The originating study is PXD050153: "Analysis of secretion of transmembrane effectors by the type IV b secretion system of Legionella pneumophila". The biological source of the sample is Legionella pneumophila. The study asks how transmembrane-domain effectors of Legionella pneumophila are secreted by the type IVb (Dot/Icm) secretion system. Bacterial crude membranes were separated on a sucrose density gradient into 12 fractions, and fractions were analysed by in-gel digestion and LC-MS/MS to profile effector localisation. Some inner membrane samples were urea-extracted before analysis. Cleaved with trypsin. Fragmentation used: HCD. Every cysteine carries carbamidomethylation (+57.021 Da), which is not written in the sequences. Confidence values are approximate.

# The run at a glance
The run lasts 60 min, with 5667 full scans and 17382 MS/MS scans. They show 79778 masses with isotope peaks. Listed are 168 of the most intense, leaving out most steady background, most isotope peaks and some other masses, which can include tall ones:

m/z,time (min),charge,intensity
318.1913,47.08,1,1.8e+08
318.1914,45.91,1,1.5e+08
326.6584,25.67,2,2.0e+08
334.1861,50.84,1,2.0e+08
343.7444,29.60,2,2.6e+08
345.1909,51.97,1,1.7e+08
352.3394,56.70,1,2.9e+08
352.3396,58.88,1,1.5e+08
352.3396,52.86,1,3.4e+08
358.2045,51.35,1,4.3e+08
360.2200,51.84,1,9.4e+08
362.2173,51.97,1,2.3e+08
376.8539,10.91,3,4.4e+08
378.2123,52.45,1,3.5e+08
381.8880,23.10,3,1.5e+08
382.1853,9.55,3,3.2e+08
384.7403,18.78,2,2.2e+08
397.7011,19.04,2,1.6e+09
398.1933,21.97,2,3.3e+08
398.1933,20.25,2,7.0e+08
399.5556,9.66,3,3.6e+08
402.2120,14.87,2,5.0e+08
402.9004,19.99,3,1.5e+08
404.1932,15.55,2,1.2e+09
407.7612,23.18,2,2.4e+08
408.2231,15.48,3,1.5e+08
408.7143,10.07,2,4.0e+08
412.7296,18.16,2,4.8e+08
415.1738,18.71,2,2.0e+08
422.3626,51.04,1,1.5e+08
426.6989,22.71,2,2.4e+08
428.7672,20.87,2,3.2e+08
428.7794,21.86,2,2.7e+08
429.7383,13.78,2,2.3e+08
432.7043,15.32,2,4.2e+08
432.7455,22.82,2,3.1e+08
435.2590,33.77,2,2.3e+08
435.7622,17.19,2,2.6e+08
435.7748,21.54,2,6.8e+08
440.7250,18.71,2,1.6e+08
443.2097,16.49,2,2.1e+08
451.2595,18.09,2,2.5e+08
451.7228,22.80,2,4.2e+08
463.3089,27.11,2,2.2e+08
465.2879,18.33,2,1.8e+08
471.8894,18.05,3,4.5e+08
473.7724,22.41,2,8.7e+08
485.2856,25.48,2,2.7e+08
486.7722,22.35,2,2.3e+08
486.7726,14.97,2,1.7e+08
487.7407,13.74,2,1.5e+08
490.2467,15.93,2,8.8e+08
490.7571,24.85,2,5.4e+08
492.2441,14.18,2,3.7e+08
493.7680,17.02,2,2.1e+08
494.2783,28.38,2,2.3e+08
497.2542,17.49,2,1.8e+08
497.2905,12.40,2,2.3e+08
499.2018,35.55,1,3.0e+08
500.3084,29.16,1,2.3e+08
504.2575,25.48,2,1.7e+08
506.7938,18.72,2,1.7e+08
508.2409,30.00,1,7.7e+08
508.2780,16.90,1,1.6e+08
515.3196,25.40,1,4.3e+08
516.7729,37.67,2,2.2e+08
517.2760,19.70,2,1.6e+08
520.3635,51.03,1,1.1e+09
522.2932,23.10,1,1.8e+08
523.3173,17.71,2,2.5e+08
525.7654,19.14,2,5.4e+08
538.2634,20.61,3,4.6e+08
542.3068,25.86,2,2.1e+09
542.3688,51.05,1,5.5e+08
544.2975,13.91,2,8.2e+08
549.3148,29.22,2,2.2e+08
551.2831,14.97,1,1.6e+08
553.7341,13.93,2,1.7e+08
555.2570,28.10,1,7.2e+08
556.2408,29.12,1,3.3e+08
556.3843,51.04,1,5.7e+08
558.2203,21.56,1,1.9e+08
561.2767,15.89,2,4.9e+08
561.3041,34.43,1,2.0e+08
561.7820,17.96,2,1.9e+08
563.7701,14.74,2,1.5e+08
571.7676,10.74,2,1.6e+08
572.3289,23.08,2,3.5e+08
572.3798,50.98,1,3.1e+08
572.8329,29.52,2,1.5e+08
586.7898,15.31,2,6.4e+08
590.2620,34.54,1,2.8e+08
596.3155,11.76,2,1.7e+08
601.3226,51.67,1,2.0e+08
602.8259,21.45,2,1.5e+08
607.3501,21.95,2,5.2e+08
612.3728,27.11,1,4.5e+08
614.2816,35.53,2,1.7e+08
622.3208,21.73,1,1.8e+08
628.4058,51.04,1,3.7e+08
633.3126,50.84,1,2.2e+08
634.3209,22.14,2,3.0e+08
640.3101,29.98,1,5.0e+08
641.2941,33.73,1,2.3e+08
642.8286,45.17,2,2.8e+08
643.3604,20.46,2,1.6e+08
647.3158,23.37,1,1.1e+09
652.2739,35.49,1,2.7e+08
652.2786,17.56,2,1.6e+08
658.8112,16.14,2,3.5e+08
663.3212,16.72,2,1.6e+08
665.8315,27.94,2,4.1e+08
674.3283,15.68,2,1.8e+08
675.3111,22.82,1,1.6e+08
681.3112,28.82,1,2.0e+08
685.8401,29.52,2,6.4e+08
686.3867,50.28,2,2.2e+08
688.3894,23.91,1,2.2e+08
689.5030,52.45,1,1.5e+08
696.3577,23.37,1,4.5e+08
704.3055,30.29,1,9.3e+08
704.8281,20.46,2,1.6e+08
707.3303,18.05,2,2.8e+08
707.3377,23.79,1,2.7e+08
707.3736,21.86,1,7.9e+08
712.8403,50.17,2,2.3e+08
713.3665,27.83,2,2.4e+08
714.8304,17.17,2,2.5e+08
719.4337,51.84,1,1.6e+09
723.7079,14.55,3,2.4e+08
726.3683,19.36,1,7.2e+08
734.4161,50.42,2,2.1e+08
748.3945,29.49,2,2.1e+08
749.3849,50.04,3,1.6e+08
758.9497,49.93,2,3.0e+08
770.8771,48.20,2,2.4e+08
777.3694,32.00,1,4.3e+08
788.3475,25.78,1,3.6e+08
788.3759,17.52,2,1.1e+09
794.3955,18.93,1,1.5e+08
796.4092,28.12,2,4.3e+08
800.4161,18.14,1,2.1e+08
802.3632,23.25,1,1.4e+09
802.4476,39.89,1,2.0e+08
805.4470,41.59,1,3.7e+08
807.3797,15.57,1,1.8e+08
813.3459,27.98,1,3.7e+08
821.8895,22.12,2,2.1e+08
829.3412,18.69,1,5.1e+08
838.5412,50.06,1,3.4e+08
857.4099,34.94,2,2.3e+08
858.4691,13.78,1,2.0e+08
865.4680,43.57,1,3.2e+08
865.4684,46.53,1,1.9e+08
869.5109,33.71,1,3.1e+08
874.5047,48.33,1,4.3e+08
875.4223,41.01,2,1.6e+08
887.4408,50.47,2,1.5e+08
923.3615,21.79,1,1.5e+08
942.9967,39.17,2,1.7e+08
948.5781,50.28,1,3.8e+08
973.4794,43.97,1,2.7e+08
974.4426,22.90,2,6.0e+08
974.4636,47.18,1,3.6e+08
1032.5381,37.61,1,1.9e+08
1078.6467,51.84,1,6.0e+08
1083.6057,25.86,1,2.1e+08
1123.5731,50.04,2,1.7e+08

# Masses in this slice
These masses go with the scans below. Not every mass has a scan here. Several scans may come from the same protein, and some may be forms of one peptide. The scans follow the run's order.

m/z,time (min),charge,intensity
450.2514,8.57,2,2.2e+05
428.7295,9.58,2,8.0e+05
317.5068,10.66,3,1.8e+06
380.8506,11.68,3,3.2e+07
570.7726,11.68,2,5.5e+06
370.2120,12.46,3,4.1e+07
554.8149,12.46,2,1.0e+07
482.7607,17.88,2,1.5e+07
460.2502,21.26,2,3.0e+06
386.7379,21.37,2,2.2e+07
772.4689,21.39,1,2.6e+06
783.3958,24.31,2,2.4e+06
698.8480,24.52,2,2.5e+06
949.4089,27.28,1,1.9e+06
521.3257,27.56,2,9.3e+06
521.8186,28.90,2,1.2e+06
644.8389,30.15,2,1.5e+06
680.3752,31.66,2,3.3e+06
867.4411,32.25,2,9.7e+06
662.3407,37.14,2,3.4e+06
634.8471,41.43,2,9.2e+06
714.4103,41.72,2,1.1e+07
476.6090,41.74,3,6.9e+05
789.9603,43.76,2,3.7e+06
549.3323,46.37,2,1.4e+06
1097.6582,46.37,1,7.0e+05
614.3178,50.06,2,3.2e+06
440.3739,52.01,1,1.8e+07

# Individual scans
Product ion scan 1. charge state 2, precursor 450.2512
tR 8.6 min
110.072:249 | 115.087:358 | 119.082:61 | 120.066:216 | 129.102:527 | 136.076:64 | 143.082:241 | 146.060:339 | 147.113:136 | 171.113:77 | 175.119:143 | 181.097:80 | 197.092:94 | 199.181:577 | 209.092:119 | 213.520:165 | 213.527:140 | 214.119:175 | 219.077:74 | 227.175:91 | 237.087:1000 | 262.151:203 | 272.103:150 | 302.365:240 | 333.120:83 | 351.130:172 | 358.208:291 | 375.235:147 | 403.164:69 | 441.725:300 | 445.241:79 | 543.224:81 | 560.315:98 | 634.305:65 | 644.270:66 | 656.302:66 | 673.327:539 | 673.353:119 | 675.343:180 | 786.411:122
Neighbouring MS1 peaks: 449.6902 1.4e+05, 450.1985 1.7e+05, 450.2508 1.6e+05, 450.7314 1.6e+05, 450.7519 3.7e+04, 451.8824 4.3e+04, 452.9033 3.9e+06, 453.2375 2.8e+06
Fragment ions:
- y1, 147.11
- y3, 358.21
- y4, 445.24
- y6, 673.33
- y7, 786.41
- b2, 227.18
- y1-H2O, 129.10
- y4-H2O++, 214.12
- y6-NH3, 656.30
- a2, 199.18
Candidates, best first: {"LINNSPNK": 0.90}
From: Transglycosylase SLT domain-containing protein (JBJ86_09060, A0AAN5T0W6)

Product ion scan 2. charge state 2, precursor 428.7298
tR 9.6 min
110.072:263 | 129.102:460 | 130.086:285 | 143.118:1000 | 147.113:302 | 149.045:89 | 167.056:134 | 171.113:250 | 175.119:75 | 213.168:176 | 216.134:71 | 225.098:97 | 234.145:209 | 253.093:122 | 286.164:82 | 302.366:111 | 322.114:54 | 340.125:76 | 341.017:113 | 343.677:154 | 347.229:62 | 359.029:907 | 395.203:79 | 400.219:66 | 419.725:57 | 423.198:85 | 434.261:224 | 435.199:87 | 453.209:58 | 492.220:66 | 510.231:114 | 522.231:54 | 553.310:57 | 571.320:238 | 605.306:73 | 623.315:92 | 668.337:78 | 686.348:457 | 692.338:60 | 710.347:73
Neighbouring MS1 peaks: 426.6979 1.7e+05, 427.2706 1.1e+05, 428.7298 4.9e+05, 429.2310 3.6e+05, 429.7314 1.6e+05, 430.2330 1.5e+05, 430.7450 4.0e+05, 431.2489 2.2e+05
Fragment ions:
- y1, 147.11
- y2, 234.15
- y3, 347.23
- y4, 434.26
- y5, 571.32
- y5++, 286.16
- y6, 686.35
- y6++, 343.68
- y7++, 400.22
- b2, 171.11
- b4, 423.20
- b5, 510.23
- b6, 623.32
- b7, 710.35
- y1-H2O, 129.10
- y1-NH3, 130.09
- y2-H2O, 216.13
- y5-H2O, 553.31
- y6-H2O, 668.34
- b5-H2O, 492.22
- b6-H2O, 605.31
- b7-H2O, 692.34
- a2, 143.12
- a4, 395.20
- prec-H2O++, 419.73
- int. HS, 225.10
- int. DH, 253.09
- int. DHS-H2O, 322.11
- int. DHS, 340.13
- int. LDHS, 453.21
- H immonium, 110.07
Candidates, best first: {"GLDHSLSK": 0.99}
From: Trypsin-like peptidase domain-containing protein (JBK99_10065, A0A2S8CCL6)

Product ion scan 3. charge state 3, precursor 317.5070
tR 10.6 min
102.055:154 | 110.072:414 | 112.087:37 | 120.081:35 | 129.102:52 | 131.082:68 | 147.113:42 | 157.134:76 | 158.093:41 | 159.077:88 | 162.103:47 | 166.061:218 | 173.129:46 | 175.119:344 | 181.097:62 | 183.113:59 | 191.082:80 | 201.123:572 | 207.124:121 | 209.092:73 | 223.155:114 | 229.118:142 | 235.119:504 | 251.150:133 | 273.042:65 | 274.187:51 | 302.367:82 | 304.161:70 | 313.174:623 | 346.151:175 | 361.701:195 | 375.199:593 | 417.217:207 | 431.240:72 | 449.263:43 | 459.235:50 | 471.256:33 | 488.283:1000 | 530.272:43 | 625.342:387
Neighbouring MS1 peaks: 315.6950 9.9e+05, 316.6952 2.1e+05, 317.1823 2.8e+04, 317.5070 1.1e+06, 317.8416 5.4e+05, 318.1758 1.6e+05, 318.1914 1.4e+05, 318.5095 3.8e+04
Fragment ions:
- y1, 175.12
- y2, 304.16
- y3, 375.20
- y4, 488.28
- y5, 625.34
- y5++, 313.17
- y6++, 361.70
- b2, 229.12
- y1-NH3, 158.09
- y4-NH3, 471.26
- y7-H2O++, 417.22
- a2, 201.12
- int. PH-CO, 207.12
- int. HL-CO, 223.16
- int. PH, 235.12
- int. HL, 251.15
- E immonium, 102.06
- H immonium, 110.07
- R-NH3 immonium, 112.09
Candidates, best first: {"VEPHLAER": 0.99}
From: Trypsin-like peptidase domain-containing protein (JBK99_10065, A0A2S8CCL6)

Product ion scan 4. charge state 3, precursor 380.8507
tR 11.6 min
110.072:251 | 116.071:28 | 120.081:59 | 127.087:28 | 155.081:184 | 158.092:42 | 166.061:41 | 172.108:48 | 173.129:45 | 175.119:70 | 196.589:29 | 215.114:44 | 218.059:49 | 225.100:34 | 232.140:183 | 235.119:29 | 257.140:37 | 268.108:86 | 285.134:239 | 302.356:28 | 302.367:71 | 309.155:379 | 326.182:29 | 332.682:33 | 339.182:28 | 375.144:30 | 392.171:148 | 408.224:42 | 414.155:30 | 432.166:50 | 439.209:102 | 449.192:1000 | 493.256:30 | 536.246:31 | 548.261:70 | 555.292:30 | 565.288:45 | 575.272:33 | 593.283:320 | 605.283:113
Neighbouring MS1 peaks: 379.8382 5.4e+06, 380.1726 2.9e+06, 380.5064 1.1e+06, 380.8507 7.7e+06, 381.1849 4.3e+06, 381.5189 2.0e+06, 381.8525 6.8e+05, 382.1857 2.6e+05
Fragment ions:
- y1, 175.12
- y2, 232.14
- y3, 392.17
- y3++, 196.59
- y4, 449.19
- y4++, 225.10
- y5, 548.26
- y6, 605.28
- b2, 285.13
- b4, 439.21
- b6, 593.28
- y1-NH3, 158.09
- y2-NH3, 215.11
- y3-NH3, 375.14
- y4-NH3, 432.17
- b6-H2O, 575.27
- a2, 257.14
- a6, 565.29
- int. PG-CO, 127.09
- int. PG, 155.08
- int. GC, 218.06
- int. HP, 235.12
- int. PGPG, 309.16
- int. PGPGV, 408.22
- H immonium, 110.07
- F immonium, 120.08
Candidates, best first: {"FHPGPGVGCGR": 0.99}
From: Large ribosomal subunit protein bL27 (rpmA, Q5ZS69)

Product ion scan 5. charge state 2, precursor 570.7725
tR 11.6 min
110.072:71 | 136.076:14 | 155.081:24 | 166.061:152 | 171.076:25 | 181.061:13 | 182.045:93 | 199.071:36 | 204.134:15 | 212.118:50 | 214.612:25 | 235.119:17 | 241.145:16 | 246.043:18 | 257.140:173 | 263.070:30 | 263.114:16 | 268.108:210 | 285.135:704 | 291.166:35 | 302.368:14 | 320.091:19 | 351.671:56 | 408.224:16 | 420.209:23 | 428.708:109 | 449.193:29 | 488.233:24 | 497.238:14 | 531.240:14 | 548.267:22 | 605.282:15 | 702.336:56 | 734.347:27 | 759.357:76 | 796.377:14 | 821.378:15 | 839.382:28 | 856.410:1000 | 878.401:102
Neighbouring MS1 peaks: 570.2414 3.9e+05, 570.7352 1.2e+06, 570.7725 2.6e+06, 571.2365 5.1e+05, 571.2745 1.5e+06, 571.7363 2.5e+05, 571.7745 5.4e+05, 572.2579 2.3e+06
Same neutral mass as scan 4, at another charge and at about the same time. Recurring here: scan 4's b2, y4, y5 and y6.
Fragment ions:
- y4, 449.19
- y5, 548.27
- y6, 605.28
- y7, 702.34
- y7++, 351.67
- y8, 759.36
- y9, 856.41
- y9++, 428.71
- y10++, 497.24
- b2, 285.14
- y9-NH3, 839.38
- a2, 257.14
- int. PG, 155.08
- int. HP, 235.12
- int. PGPGV, 408.22
- H immonium, 110.07
Candidates, best first: {"FHPGPGVGCGR": 0.99}
From: Large ribosomal subunit protein bL27 (rpmA, Q5ZS69)

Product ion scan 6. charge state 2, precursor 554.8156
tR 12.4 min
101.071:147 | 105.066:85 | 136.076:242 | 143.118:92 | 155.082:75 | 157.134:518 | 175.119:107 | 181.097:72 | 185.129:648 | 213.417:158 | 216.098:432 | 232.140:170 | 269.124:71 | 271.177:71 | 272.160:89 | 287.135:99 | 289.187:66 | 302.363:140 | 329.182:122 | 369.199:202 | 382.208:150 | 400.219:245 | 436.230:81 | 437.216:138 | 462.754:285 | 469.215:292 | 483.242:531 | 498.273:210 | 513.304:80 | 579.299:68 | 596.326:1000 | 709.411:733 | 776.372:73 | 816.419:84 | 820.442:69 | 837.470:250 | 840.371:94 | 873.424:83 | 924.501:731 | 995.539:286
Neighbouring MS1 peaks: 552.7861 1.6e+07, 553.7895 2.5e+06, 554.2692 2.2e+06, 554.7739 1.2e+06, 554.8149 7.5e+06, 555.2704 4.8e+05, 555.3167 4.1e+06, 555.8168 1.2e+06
Fragment ions:
- y1, 175.12
- y2, 232.14
- y3, 369.20
- y4, 483.24
- y5, 596.33
- y6, 709.41
- y7, 837.47
- y8, 924.50
- y8++, 462.75
- y9, 995.54
- y9++, 498.27
- b2, 185.13
- b3, 272.16
- b4, 400.22
- b5, 513.30
- y5-NH3, 579.30
- y7-NH3, 820.44
- b4-H2O, 382.21
- a2, 157.13
- int. SQ, 216.10
- int. ASQ-H2O, 269.12
- int. ASQ, 287.14
- int. SQI, 329.18
- Q immonium, 101.07
Candidates, best first: {"IASQIINHGR": 0.99}
From: Trypsin-like peptidase domain-containing protein (JBK99_10065, A0A2S8CCL6)

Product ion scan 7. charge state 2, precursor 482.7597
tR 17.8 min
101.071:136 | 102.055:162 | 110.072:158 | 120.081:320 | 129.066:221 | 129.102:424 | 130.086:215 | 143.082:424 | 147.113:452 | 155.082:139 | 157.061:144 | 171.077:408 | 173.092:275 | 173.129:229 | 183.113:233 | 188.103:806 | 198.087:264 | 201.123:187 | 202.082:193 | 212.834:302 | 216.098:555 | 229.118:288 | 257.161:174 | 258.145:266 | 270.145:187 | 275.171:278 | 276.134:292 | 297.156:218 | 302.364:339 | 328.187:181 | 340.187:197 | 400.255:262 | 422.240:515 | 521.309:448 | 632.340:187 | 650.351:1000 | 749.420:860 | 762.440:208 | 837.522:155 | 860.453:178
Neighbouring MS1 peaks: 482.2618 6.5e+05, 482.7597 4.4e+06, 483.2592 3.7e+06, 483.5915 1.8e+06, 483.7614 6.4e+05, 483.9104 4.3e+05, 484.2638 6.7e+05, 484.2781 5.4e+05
Fragment ions:
- y1, 147.11
- y2, 275.17
- y3, 422.24
- y4, 521.31
- y5, 650.35
- y6, 749.42
- b2, 216.10
- y1-H2O, 129.10
- y1-NH3, 130.09
- y2-H2O, 257.16
- y2-NH3, 258.15
- y5-H2O, 632.34
- b2-H2O, 198.09
- b3-H2O, 297.16
- a2, 188.10
- int. TV-CO, 173.13
- int. TV-H2O, 183.11
- int. TV, 201.12
- int. VE, 229.12
- int. FQ, 276.13
- int. VEV, 328.19
- Q immonium, 101.07
- E immonium, 102.06
- F immonium, 120.08
Candidates, best first: {"NTVEVFQK": 0.99}
From: Trypsin-like peptidase domain-containing protein (JBK99_10065, A0A2S8CCL6)

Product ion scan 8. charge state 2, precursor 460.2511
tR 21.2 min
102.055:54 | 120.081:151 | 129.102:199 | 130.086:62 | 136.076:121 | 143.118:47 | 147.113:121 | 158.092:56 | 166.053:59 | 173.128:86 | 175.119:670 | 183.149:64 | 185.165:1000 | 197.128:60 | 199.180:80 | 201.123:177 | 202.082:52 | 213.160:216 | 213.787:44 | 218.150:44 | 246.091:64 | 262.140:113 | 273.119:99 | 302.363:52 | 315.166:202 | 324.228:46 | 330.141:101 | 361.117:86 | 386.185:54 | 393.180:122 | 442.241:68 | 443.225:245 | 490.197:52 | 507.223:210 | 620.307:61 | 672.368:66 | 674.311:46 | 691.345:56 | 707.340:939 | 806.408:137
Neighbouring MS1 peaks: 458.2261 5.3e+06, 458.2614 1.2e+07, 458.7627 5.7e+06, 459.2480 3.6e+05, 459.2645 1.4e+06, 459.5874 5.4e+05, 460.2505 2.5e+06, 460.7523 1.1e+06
Fragment ions:
- y1, 147.11
- y2, 262.14
- y3, 393.18
- y4, 507.22
- y5, 620.31
- y6, 707.34
- y7, 806.41
- b2, 213.16
- y1-H2O, 129.10
- y1-NH3, 130.09
- y4-NH3, 490.20
- a2, 185.17
- int. SI-CO, 173.13
- int. SI, 201.12
- int. NM, 246.09
- int. SIN, 315.17
- int. NMD, 361.12
Candidates, best first: {"LVSINMDK": 0.99}
From: Transglycosylase SLT domain-containing protein (JBJ86_09060, A0AAN5T0W6)

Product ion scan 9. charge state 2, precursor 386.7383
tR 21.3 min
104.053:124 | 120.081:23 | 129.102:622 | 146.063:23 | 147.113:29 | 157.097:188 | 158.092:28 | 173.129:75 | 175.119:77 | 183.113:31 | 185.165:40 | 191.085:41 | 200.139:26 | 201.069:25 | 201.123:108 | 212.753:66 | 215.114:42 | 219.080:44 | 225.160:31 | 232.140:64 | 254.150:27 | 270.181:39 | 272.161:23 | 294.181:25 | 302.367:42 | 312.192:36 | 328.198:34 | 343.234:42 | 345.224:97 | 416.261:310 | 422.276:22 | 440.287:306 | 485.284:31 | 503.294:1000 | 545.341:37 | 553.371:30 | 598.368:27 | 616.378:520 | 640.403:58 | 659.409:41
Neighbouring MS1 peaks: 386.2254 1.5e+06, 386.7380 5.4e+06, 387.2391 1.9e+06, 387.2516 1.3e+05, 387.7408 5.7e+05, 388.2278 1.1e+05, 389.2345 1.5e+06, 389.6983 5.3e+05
Fragment ions:
- y1, 175.12
- y2, 232.14
- y3, 345.22
- y4, 416.26
- y5, 503.29
- y6, 616.38
- b2, 157.10
- b3, 270.18
- y1-NH3, 158.09
- y2-NH3, 215.11
- y3-NH3, 328.20
- y5-H2O, 485.28
- a2, 129.10
- int. IS-CO, 173.13
- int. IS-H2O, 183.11
- int. IS, 201.12
- int. ISA-H2O, 254.15
- int. ISA, 272.16
Candidates, best first: {"GVISALGR": 0.99}
From: Trypsin-like peptidase domain-containing protein (JBK99_10065, A0A2S8CCL6)

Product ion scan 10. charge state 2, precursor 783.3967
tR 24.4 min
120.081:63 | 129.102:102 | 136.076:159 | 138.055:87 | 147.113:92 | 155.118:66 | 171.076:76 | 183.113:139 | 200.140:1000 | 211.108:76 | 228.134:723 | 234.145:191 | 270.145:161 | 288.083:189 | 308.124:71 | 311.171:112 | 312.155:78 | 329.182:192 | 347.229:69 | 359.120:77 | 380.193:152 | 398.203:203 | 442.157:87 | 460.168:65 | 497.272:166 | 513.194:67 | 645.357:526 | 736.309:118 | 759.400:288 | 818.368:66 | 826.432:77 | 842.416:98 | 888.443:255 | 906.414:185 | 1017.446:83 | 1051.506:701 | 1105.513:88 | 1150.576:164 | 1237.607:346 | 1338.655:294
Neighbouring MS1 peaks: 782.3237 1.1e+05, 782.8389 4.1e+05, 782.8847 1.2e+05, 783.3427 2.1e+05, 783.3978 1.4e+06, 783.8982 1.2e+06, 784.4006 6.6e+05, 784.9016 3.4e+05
Fragment ions:
- y1, 147.11
- y2, 234.15
- y3, 347.23
- y6, 645.36
- y7, 759.40
- y8, 888.44
- y9, 1051.51
- y10, 1150.58
- y11, 1237.61
- y12, 1338.66
- b2, 228.13
- b3, 329.18
- b10, 1105.51
- y1-H2O, 129.10
- b2-NH3, 211.11
- b3-H2O, 311.17
- b3-NH3, 312.16
- b4-H2O, 398.20
- b5-H2O, 497.27
- a2, 200.14
- Y immonium, 136.08
Candidates, best first: {"NLTSVYENPSNISK": 0.99}
From: Transglycosylase SLT domain-containing protein (JBJ86_09060, A0AAN5T0W6)

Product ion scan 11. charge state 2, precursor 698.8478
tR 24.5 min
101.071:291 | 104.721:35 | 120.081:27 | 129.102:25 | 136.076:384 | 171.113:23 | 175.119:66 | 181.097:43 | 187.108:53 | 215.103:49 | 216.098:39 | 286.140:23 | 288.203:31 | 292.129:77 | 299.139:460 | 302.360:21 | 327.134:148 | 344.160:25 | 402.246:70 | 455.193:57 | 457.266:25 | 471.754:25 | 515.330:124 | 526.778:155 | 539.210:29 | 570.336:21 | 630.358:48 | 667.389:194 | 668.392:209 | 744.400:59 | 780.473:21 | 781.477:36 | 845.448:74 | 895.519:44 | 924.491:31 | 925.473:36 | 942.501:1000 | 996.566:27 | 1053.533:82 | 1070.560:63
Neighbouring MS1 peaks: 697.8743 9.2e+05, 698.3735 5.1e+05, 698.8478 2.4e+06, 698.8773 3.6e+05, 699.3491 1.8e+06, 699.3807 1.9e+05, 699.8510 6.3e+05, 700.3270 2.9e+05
Fragment ions:
- y1, 175.12
- y2, 288.20
- y3, 402.25
- y4, 515.33
- y5, 630.36
- y6, 744.40
- y7, 845.45
- y8, 942.50
- y8++, 471.75
- y9, 1070.56
- b2, 327.13
- b3, 455.19
- y8-H2O, 924.49
- y8-NH3, 925.47
- y9-NH3, 1053.53
- y9-H2O++, 526.78
- a2, 299.14
- int. TN, 216.10
- int. YQ, 292.13
- Q immonium, 101.07
- Y immonium, 136.08
Candidates, best first: {"YYQPTNDINLR": 0.99}
From: Transglycosylase SLT domain-containing protein (JBJ86_09060, A0AAN5T0W6)

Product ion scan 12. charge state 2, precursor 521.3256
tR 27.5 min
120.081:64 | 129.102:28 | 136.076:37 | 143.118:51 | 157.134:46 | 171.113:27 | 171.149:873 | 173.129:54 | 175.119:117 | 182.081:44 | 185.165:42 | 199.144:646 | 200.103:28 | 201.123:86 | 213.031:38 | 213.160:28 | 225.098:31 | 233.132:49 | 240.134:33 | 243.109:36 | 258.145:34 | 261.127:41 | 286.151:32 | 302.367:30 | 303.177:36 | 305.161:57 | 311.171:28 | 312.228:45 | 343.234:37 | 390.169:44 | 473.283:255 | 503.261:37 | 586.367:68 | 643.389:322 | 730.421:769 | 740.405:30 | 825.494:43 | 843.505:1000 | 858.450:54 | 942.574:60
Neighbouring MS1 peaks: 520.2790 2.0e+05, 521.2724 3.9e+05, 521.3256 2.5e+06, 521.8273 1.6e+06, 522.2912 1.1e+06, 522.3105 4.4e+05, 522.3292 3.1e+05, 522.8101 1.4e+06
Fragment ions:
- y1, 175.12
- y2, 303.18
- y4, 473.28
- y5, 586.37
- y6, 643.39
- y7, 730.42
- y8, 843.51
- y9, 942.57
- b2, 199.14
- b3, 312.23
- y2-NH3, 286.15
- y8-H2O, 825.49
- a2, 171.15
- int. GI-CO, 143.12
- int. GI, 171.11
- int. LS-CO, 173.13
- int. VL-CO, 185.17
- int. LS, 201.12
- int. VL, 213.16
- int. LSG-H2O, 240.13
- int. LSG, 258.15
Candidates, best first: {"VVLSGIGIQR": 0.99}
From: Trypsin-like peptidase domain-containing protein (JBK99_10065, A0A2S8CCL6)

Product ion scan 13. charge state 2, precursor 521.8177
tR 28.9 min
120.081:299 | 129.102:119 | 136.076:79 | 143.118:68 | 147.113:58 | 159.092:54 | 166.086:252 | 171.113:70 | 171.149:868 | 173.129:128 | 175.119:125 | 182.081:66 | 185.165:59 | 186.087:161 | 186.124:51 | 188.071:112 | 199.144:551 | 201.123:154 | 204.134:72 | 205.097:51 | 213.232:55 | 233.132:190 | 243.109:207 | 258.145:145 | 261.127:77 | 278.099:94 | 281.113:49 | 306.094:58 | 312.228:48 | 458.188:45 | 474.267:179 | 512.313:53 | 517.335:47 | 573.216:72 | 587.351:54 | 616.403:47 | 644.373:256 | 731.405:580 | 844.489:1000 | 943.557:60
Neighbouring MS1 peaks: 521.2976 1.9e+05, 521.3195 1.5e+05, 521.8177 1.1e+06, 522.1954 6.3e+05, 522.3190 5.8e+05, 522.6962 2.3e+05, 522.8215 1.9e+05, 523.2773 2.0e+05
Compared with scan 12, this peptide measures about 0.98 Da heavier. Shared peaks include that scan's b2, b3 and y1. Shifted by that mass: scan 12's y4 to 474.27, y5 to 587.35, y6 to 644.37, y7 to 731.41, y8 to 844.49.
Fragment ions:
- y1, 175.12
- y4, 474.27
- y5, 587.35
- y6, 644.37
- y7, 731.41
- y8, 844.49
- y9, 943.56
- b2, 199.14
- b3, 312.23
- a2, 171.15
- int. GI-CO, 143.12
- int. GI, 171.11
- int. LS-CO, 173.13
- int. LS, 201.12
- int. LSG, 258.15
Candidates, best first: {"VVLSGIGIQ[Deamidated]R": 0.95}
From: Trypsin-like peptidase domain-containing protein (JBK99_10065, A0A2S8CCL6)

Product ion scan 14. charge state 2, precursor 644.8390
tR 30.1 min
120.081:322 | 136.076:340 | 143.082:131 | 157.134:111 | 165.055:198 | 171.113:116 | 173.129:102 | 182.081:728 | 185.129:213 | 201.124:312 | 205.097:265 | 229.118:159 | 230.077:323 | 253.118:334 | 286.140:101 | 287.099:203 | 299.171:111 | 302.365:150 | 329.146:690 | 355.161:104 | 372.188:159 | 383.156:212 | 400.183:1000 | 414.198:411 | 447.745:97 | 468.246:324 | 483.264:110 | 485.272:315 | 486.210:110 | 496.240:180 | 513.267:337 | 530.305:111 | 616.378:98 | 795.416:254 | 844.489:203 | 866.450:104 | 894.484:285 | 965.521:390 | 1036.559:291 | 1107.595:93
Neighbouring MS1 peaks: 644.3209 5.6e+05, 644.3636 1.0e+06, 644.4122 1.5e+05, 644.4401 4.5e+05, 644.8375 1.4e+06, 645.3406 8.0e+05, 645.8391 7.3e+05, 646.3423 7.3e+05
Fragment ions:
- y1, 182.08
- y2, 253.12
- b4, 486.21
- b7, 795.42
- b8, 894.48
- b8++, 447.75
- b9, 965.52
- b9++, 483.26
- b10, 1036.56
- b11, 1107.60
- F immonium, 120.08
- Y immonium, 136.08
Candidates, best first: {"FSNHPVLVAAAY": 0.99}
From: Transglycosylase SLT domain-containing protein (JBJ86_09060, A0AAN5T0W6)

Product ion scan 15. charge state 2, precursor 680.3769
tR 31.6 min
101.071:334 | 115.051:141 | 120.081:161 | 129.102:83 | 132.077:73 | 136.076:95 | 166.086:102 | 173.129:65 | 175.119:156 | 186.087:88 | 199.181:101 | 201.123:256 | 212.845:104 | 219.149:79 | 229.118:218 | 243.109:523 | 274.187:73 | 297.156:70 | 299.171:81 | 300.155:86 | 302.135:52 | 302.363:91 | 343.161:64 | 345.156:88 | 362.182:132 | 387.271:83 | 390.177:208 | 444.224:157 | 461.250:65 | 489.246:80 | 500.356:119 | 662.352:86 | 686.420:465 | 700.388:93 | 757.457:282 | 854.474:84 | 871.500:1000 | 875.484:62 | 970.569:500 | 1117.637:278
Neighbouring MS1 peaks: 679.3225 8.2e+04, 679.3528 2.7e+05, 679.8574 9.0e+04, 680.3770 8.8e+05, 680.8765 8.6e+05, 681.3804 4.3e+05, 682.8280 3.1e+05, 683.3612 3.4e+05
Fragment ions:
- y1, 175.12
- y2, 274.19
- y3, 387.27
- y4, 500.36
- y6, 686.42
- y7, 757.46
- y8, 871.50
- y9, 970.57
- y10, 1117.64
- b2, 115.05
- b3, 243.11
- b4, 390.18
- b5, 489.25
- y8-NH3, 854.47
- a4, 362.18
- a5, 461.25
- int. GQ, 186.09
- int. GEI, 300.16
- Q immonium, 101.07
- F immonium, 120.08
Candidates, best first: {"GGQFVNAGEIIVR": 0.99}
From: Large ribosomal subunit protein bL27 (rpmA, Q5ZS69)

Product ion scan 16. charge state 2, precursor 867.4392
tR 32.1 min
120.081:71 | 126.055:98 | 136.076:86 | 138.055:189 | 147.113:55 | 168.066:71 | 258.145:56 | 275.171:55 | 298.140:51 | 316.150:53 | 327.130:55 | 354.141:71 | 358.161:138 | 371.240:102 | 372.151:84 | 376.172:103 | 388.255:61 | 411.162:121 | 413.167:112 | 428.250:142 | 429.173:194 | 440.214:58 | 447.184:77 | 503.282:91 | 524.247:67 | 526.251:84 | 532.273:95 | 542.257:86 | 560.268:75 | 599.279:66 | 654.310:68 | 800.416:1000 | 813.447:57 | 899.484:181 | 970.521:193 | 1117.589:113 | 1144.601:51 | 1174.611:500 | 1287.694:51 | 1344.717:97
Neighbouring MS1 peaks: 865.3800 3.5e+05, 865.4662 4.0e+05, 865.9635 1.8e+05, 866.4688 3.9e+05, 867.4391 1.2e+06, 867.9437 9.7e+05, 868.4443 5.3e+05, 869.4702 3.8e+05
Fragment ions:
- y1, 147.11
- y2, 275.17
- y3, 388.26
- y4, 503.28
- y7, 800.42
- y8, 899.48
- y9, 970.52
- y10, 1117.59
- y11, 1174.61
- y12, 1287.69
- y13, 1344.72
- b6, 447.18
- b7, 560.27
- y2-NH3, 258.15
- b5-H2O, 372.15
- b6-H2O, 429.17
- b7-H2O, 542.26
- b8-H2O, 599.28
- a7, 532.27
- int. PAE, 298.14
- int. EDI, 358.16
- int. PAED, 413.17
- int. PAEDI, 526.25
- int. PAEDIQ, 654.31
- F immonium, 120.08
Candidates, best first: {"SGSSAGIGFAVPAEDIQK": 0.99}
From: Trypsin-like peptidase domain-containing protein (JBK99_10065, A0A2S8CCL6)

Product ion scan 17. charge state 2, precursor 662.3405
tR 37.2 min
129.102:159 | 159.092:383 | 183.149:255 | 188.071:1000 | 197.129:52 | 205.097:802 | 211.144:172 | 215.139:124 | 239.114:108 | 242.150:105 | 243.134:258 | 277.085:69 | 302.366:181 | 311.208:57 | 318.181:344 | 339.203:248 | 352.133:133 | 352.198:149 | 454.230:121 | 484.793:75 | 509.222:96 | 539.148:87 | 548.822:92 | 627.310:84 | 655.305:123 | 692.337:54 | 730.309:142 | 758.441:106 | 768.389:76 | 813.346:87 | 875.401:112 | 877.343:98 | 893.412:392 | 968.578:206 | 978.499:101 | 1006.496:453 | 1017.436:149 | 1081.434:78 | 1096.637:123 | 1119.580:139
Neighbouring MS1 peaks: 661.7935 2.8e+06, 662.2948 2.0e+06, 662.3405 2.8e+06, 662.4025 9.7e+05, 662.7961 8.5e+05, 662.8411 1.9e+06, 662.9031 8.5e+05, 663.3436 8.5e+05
Fragment ions:
- y1, 205.10
- y2, 318.18
- b2, 239.11
- b3, 352.20
- b7, 692.34
- b10, 893.41
- b11, 1006.50
- b12, 1119.58
- b10-H2O, 875.40
- a11, 978.50
- W immonium, 159.09
Candidates, best first: {"THIPDGAGSGIIW": 0.99}
From: Trypsin-like peptidase domain-containing protein (JBK99_10065, A0A2S8CCL6)

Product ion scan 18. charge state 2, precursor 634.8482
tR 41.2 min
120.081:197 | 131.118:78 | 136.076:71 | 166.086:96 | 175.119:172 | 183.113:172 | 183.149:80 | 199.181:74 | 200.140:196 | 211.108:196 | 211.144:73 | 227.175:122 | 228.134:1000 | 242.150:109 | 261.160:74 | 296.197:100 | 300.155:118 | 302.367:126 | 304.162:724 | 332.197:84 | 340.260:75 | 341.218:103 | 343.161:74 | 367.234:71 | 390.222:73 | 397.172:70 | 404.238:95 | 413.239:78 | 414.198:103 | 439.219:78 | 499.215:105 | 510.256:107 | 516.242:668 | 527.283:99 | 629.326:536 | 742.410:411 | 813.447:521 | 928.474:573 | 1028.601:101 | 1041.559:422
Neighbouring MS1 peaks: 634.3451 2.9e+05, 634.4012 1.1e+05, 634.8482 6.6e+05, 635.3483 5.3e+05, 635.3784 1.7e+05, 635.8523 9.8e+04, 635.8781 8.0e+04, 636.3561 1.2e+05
Fragment ions:
- y1, 175.12
- y2, 304.16
- y4, 516.24
- y5, 629.33
- y6, 742.41
- y7, 813.45
- y8, 928.47
- y9, 1041.56
- b2, 228.13
- b3, 341.22
- b5, 527.28
- y4-NH3, 499.22
- b2-NH3, 211.11
- b4-NH3, 439.22
- b5-NH3, 510.26
- a2, 200.14
- int. LP-CO, 183.15
- int. LL-CO, 199.18
- int. LP, 211.14
- int. LL, 227.18
- int. LDA, 300.16
- int. NLD, 343.16
- int. LDAL, 413.24
- int. NLDA, 414.20
Candidates, best first: {"LNLDALLPDER": 0.99}
From: Trypsin-like peptidase domain-containing protein (JBK99_10065, A0A2S8CCL6)

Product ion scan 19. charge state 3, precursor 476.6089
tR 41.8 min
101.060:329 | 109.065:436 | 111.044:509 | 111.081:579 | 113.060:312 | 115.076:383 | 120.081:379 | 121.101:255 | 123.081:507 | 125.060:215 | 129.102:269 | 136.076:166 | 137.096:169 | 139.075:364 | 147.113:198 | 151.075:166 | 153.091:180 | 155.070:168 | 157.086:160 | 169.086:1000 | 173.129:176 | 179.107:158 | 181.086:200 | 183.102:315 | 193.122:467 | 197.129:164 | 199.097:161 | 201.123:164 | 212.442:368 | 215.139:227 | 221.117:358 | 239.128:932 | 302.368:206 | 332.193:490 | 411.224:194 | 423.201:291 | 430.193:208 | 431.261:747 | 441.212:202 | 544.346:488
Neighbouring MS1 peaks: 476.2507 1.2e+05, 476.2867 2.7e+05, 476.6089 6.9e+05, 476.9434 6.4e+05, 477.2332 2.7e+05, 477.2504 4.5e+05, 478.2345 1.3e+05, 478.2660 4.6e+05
Fragment ions:
- y1, 147.11
- y3, 332.19
- y4, 431.26
- y5, 544.35
- y1-H2O, 129.10
- b4-H2O, 411.22
- a2, 215.14
Candidates, best first: {"EIVSLNDLIVGQK": 0.90}
From: Trypsin-like peptidase domain-containing protein (JBK99_10065, A0A2S8CCL6)

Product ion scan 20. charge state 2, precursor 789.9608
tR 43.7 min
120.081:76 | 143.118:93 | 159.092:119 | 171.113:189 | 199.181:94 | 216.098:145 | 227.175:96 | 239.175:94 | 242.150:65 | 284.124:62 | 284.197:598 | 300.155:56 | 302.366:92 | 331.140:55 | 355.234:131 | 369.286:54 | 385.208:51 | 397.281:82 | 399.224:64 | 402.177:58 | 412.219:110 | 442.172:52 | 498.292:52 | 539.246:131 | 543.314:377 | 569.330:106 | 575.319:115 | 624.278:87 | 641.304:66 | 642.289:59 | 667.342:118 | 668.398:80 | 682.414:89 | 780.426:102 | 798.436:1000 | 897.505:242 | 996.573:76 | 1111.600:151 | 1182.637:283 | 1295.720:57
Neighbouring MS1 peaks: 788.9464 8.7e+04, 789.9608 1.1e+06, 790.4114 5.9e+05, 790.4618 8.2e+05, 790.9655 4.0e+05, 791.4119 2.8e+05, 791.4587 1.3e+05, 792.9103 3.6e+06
Fragment ions:
- y5, 543.31
- y8, 798.44
- y9, 897.51
- y10, 996.57
- y11, 1111.60
- y12, 1182.64
- y13, 1295.72
- b2, 171.11
- b3, 284.20
- b4, 397.28
- b7, 682.41
- y8-H2O, 780.43
- a2, 143.12
- a4, 369.29
- int. IL-CO, 199.18
- int. IL, 227.18
- int. PAD, 284.12
- int. IAD, 300.16
- int. ADVV, 385.21
- int. IADV, 399.22
- int. PADK, 412.22
- int. PGTPAD, 539.25
Candidates, best first: {"GILIADVVPGTPADKL": 0.99}
From: Trypsin-like peptidase domain-containing protein (JBK99_10065, A0A2S8CCL6)

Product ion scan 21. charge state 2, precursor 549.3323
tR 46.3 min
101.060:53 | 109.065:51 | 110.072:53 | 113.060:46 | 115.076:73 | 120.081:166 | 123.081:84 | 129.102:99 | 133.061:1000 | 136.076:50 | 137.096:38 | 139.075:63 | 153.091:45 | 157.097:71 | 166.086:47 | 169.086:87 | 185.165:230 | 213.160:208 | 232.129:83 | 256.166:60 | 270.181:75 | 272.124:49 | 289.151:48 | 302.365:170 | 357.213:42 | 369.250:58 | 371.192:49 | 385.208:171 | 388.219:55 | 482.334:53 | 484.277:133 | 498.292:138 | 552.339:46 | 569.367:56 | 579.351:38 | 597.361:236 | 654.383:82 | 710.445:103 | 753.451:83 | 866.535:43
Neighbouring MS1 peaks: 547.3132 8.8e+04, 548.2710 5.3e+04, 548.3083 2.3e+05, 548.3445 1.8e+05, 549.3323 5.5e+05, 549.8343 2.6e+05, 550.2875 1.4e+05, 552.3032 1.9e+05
Fragment ions:
- y1, 133.06
- y2, 232.13
- y3, 289.15
- y4, 388.22
- b2, 213.16
- b5, 498.29
- b6, 597.36
- b7, 710.45
- b9, 866.54
- y3-NH3, 272.12
- y4-NH3, 371.19
- y5-NH3, 484.28
- b6-H2O, 579.35
- a2, 185.17
- a6, 569.37
- int. VG-CO, 129.10
- int. VG, 157.10
- int. VGV, 256.17
- int. VLG, 270.18
- int. VIVG, 369.25
- int. VLGD, 385.21
Candidates, best first: {"IVLGDVIVGVN": 0.99}
From: Trypsin-like peptidase domain-containing protein (JBK99_10065, A0A2S8CCL6)

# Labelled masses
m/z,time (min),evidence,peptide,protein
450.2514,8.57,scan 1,LINNSPNK,Transglycosylase SLT domain-containing protein (A0AAN5T0W6)
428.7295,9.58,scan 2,GLDHSLSK,Trypsin-like peptidase domain-containing protein (A0A2S8CCL6)
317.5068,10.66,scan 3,VEPHLAER,Trypsin-like peptidase domain-containing protein (A0A2S8CCL6)
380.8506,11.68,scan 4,FHPGPGVGCGR,rpmA
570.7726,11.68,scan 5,FHPGPGVGCGR,rpmA
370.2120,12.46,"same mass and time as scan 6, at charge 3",IASQIINHGR,Trypsin-like peptidase domain-containing protein (A0A2S8CCL6)
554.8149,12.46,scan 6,IASQIINHGR,Trypsin-like peptidase domain-containing protein (A0A2S8CCL6)
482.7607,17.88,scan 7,NTVEVFQK,Trypsin-like peptidase domain-containing protein (A0A2S8CCL6)
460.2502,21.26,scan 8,LVSINMDK,Transglycosylase SLT domain-containing protein (A0AAN5T0W6)
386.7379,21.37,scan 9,GVISALGR,Trypsin-like peptidase domain-containing protein (A0A2S8CCL6)
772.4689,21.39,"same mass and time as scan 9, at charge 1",GVISALGR,Trypsin-like peptidase domain-containing protein (A0A2S8CCL6)
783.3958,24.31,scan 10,NLTSVYENPSNISK,Transglycosylase SLT domain-containing protein (A0AAN5T0W6)
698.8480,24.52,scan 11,YYQPTNDINLR,Transglycosylase SLT domain-containing protein (A0AAN5T0W6)
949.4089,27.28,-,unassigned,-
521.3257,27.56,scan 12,VVLSGIGIQR,Trypsin-like peptidase domain-containing protein (A0A2S8CCL6)
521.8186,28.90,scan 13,VVLSGIGIQ[Deamidated]R,Trypsin-like peptidase domain-containing protein (A0A2S8CCL6)
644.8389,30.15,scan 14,FSNHPVLVAAAY,Transglycosylase SLT domain-containing protein (A0AAN5T0W6)
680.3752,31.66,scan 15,GGQFVNAGEIIVR,rpmA
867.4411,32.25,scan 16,SGSSAGIGFAVPAEDIQK,Trypsin-like peptidase domain-containing protein (A0A2S8CCL6)
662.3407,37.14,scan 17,THIPDGAGSGIIW,Trypsin-like peptidase domain-containing protein (A0A2S8CCL6)
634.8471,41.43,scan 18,LNLDALLPDER,Trypsin-like peptidase domain-containing protein (A0A2S8CCL6)
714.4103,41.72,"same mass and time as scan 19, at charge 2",EIVSLNDLIVGQK,Trypsin-like peptidase domain-containing protein (A0A2S8CCL6)
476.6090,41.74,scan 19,EIVSLNDLIVGQK,Trypsin-like peptidase domain-containing protein (A0A2S8CCL6)
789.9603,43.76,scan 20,GILIADVVPGTPADKL,Trypsin-like peptidase domain-containing protein (A0A2S8CCL6)
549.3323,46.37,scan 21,IVLGDVIVGVN,Trypsin-like peptidase domain-containing protein (A0A2S8CCL6)
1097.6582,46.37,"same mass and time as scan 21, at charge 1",IVLGDVIVGVN,Trypsin-like peptidase domain-containing protein (A0A2S8CCL6)
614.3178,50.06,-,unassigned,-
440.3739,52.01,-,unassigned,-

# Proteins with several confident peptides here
- Scans 1, 8, 10, 11 and 14: 5 peptides of Transglycosylase SLT domain-containing protein (JBJ86_09060, A0AAN5T0W6). These scans cover residues 94-104, 189-202, 220-227, 301-308 and 533-544 of its 606 residues.
- Scans 2, 3, 6, 7, 9, 12, 13, 16, 17, 18, 19, 20 and 21: 12 peptides of Trypsin-like peptidase domain-containing protein (JBK99_10065, A0A2S8CCL6). These scans cover residues 28-46, 71-83, 145-157, 166-181, 228-273, 279-294 and 307-317 of its 363 residues.
- Scans 4, 5 and 15: 2 peptides of Large ribosomal subunit protein bL27 (rpmA, Q5ZS69). These scans cover residues 27-39 and 45-55 of its 92 residues.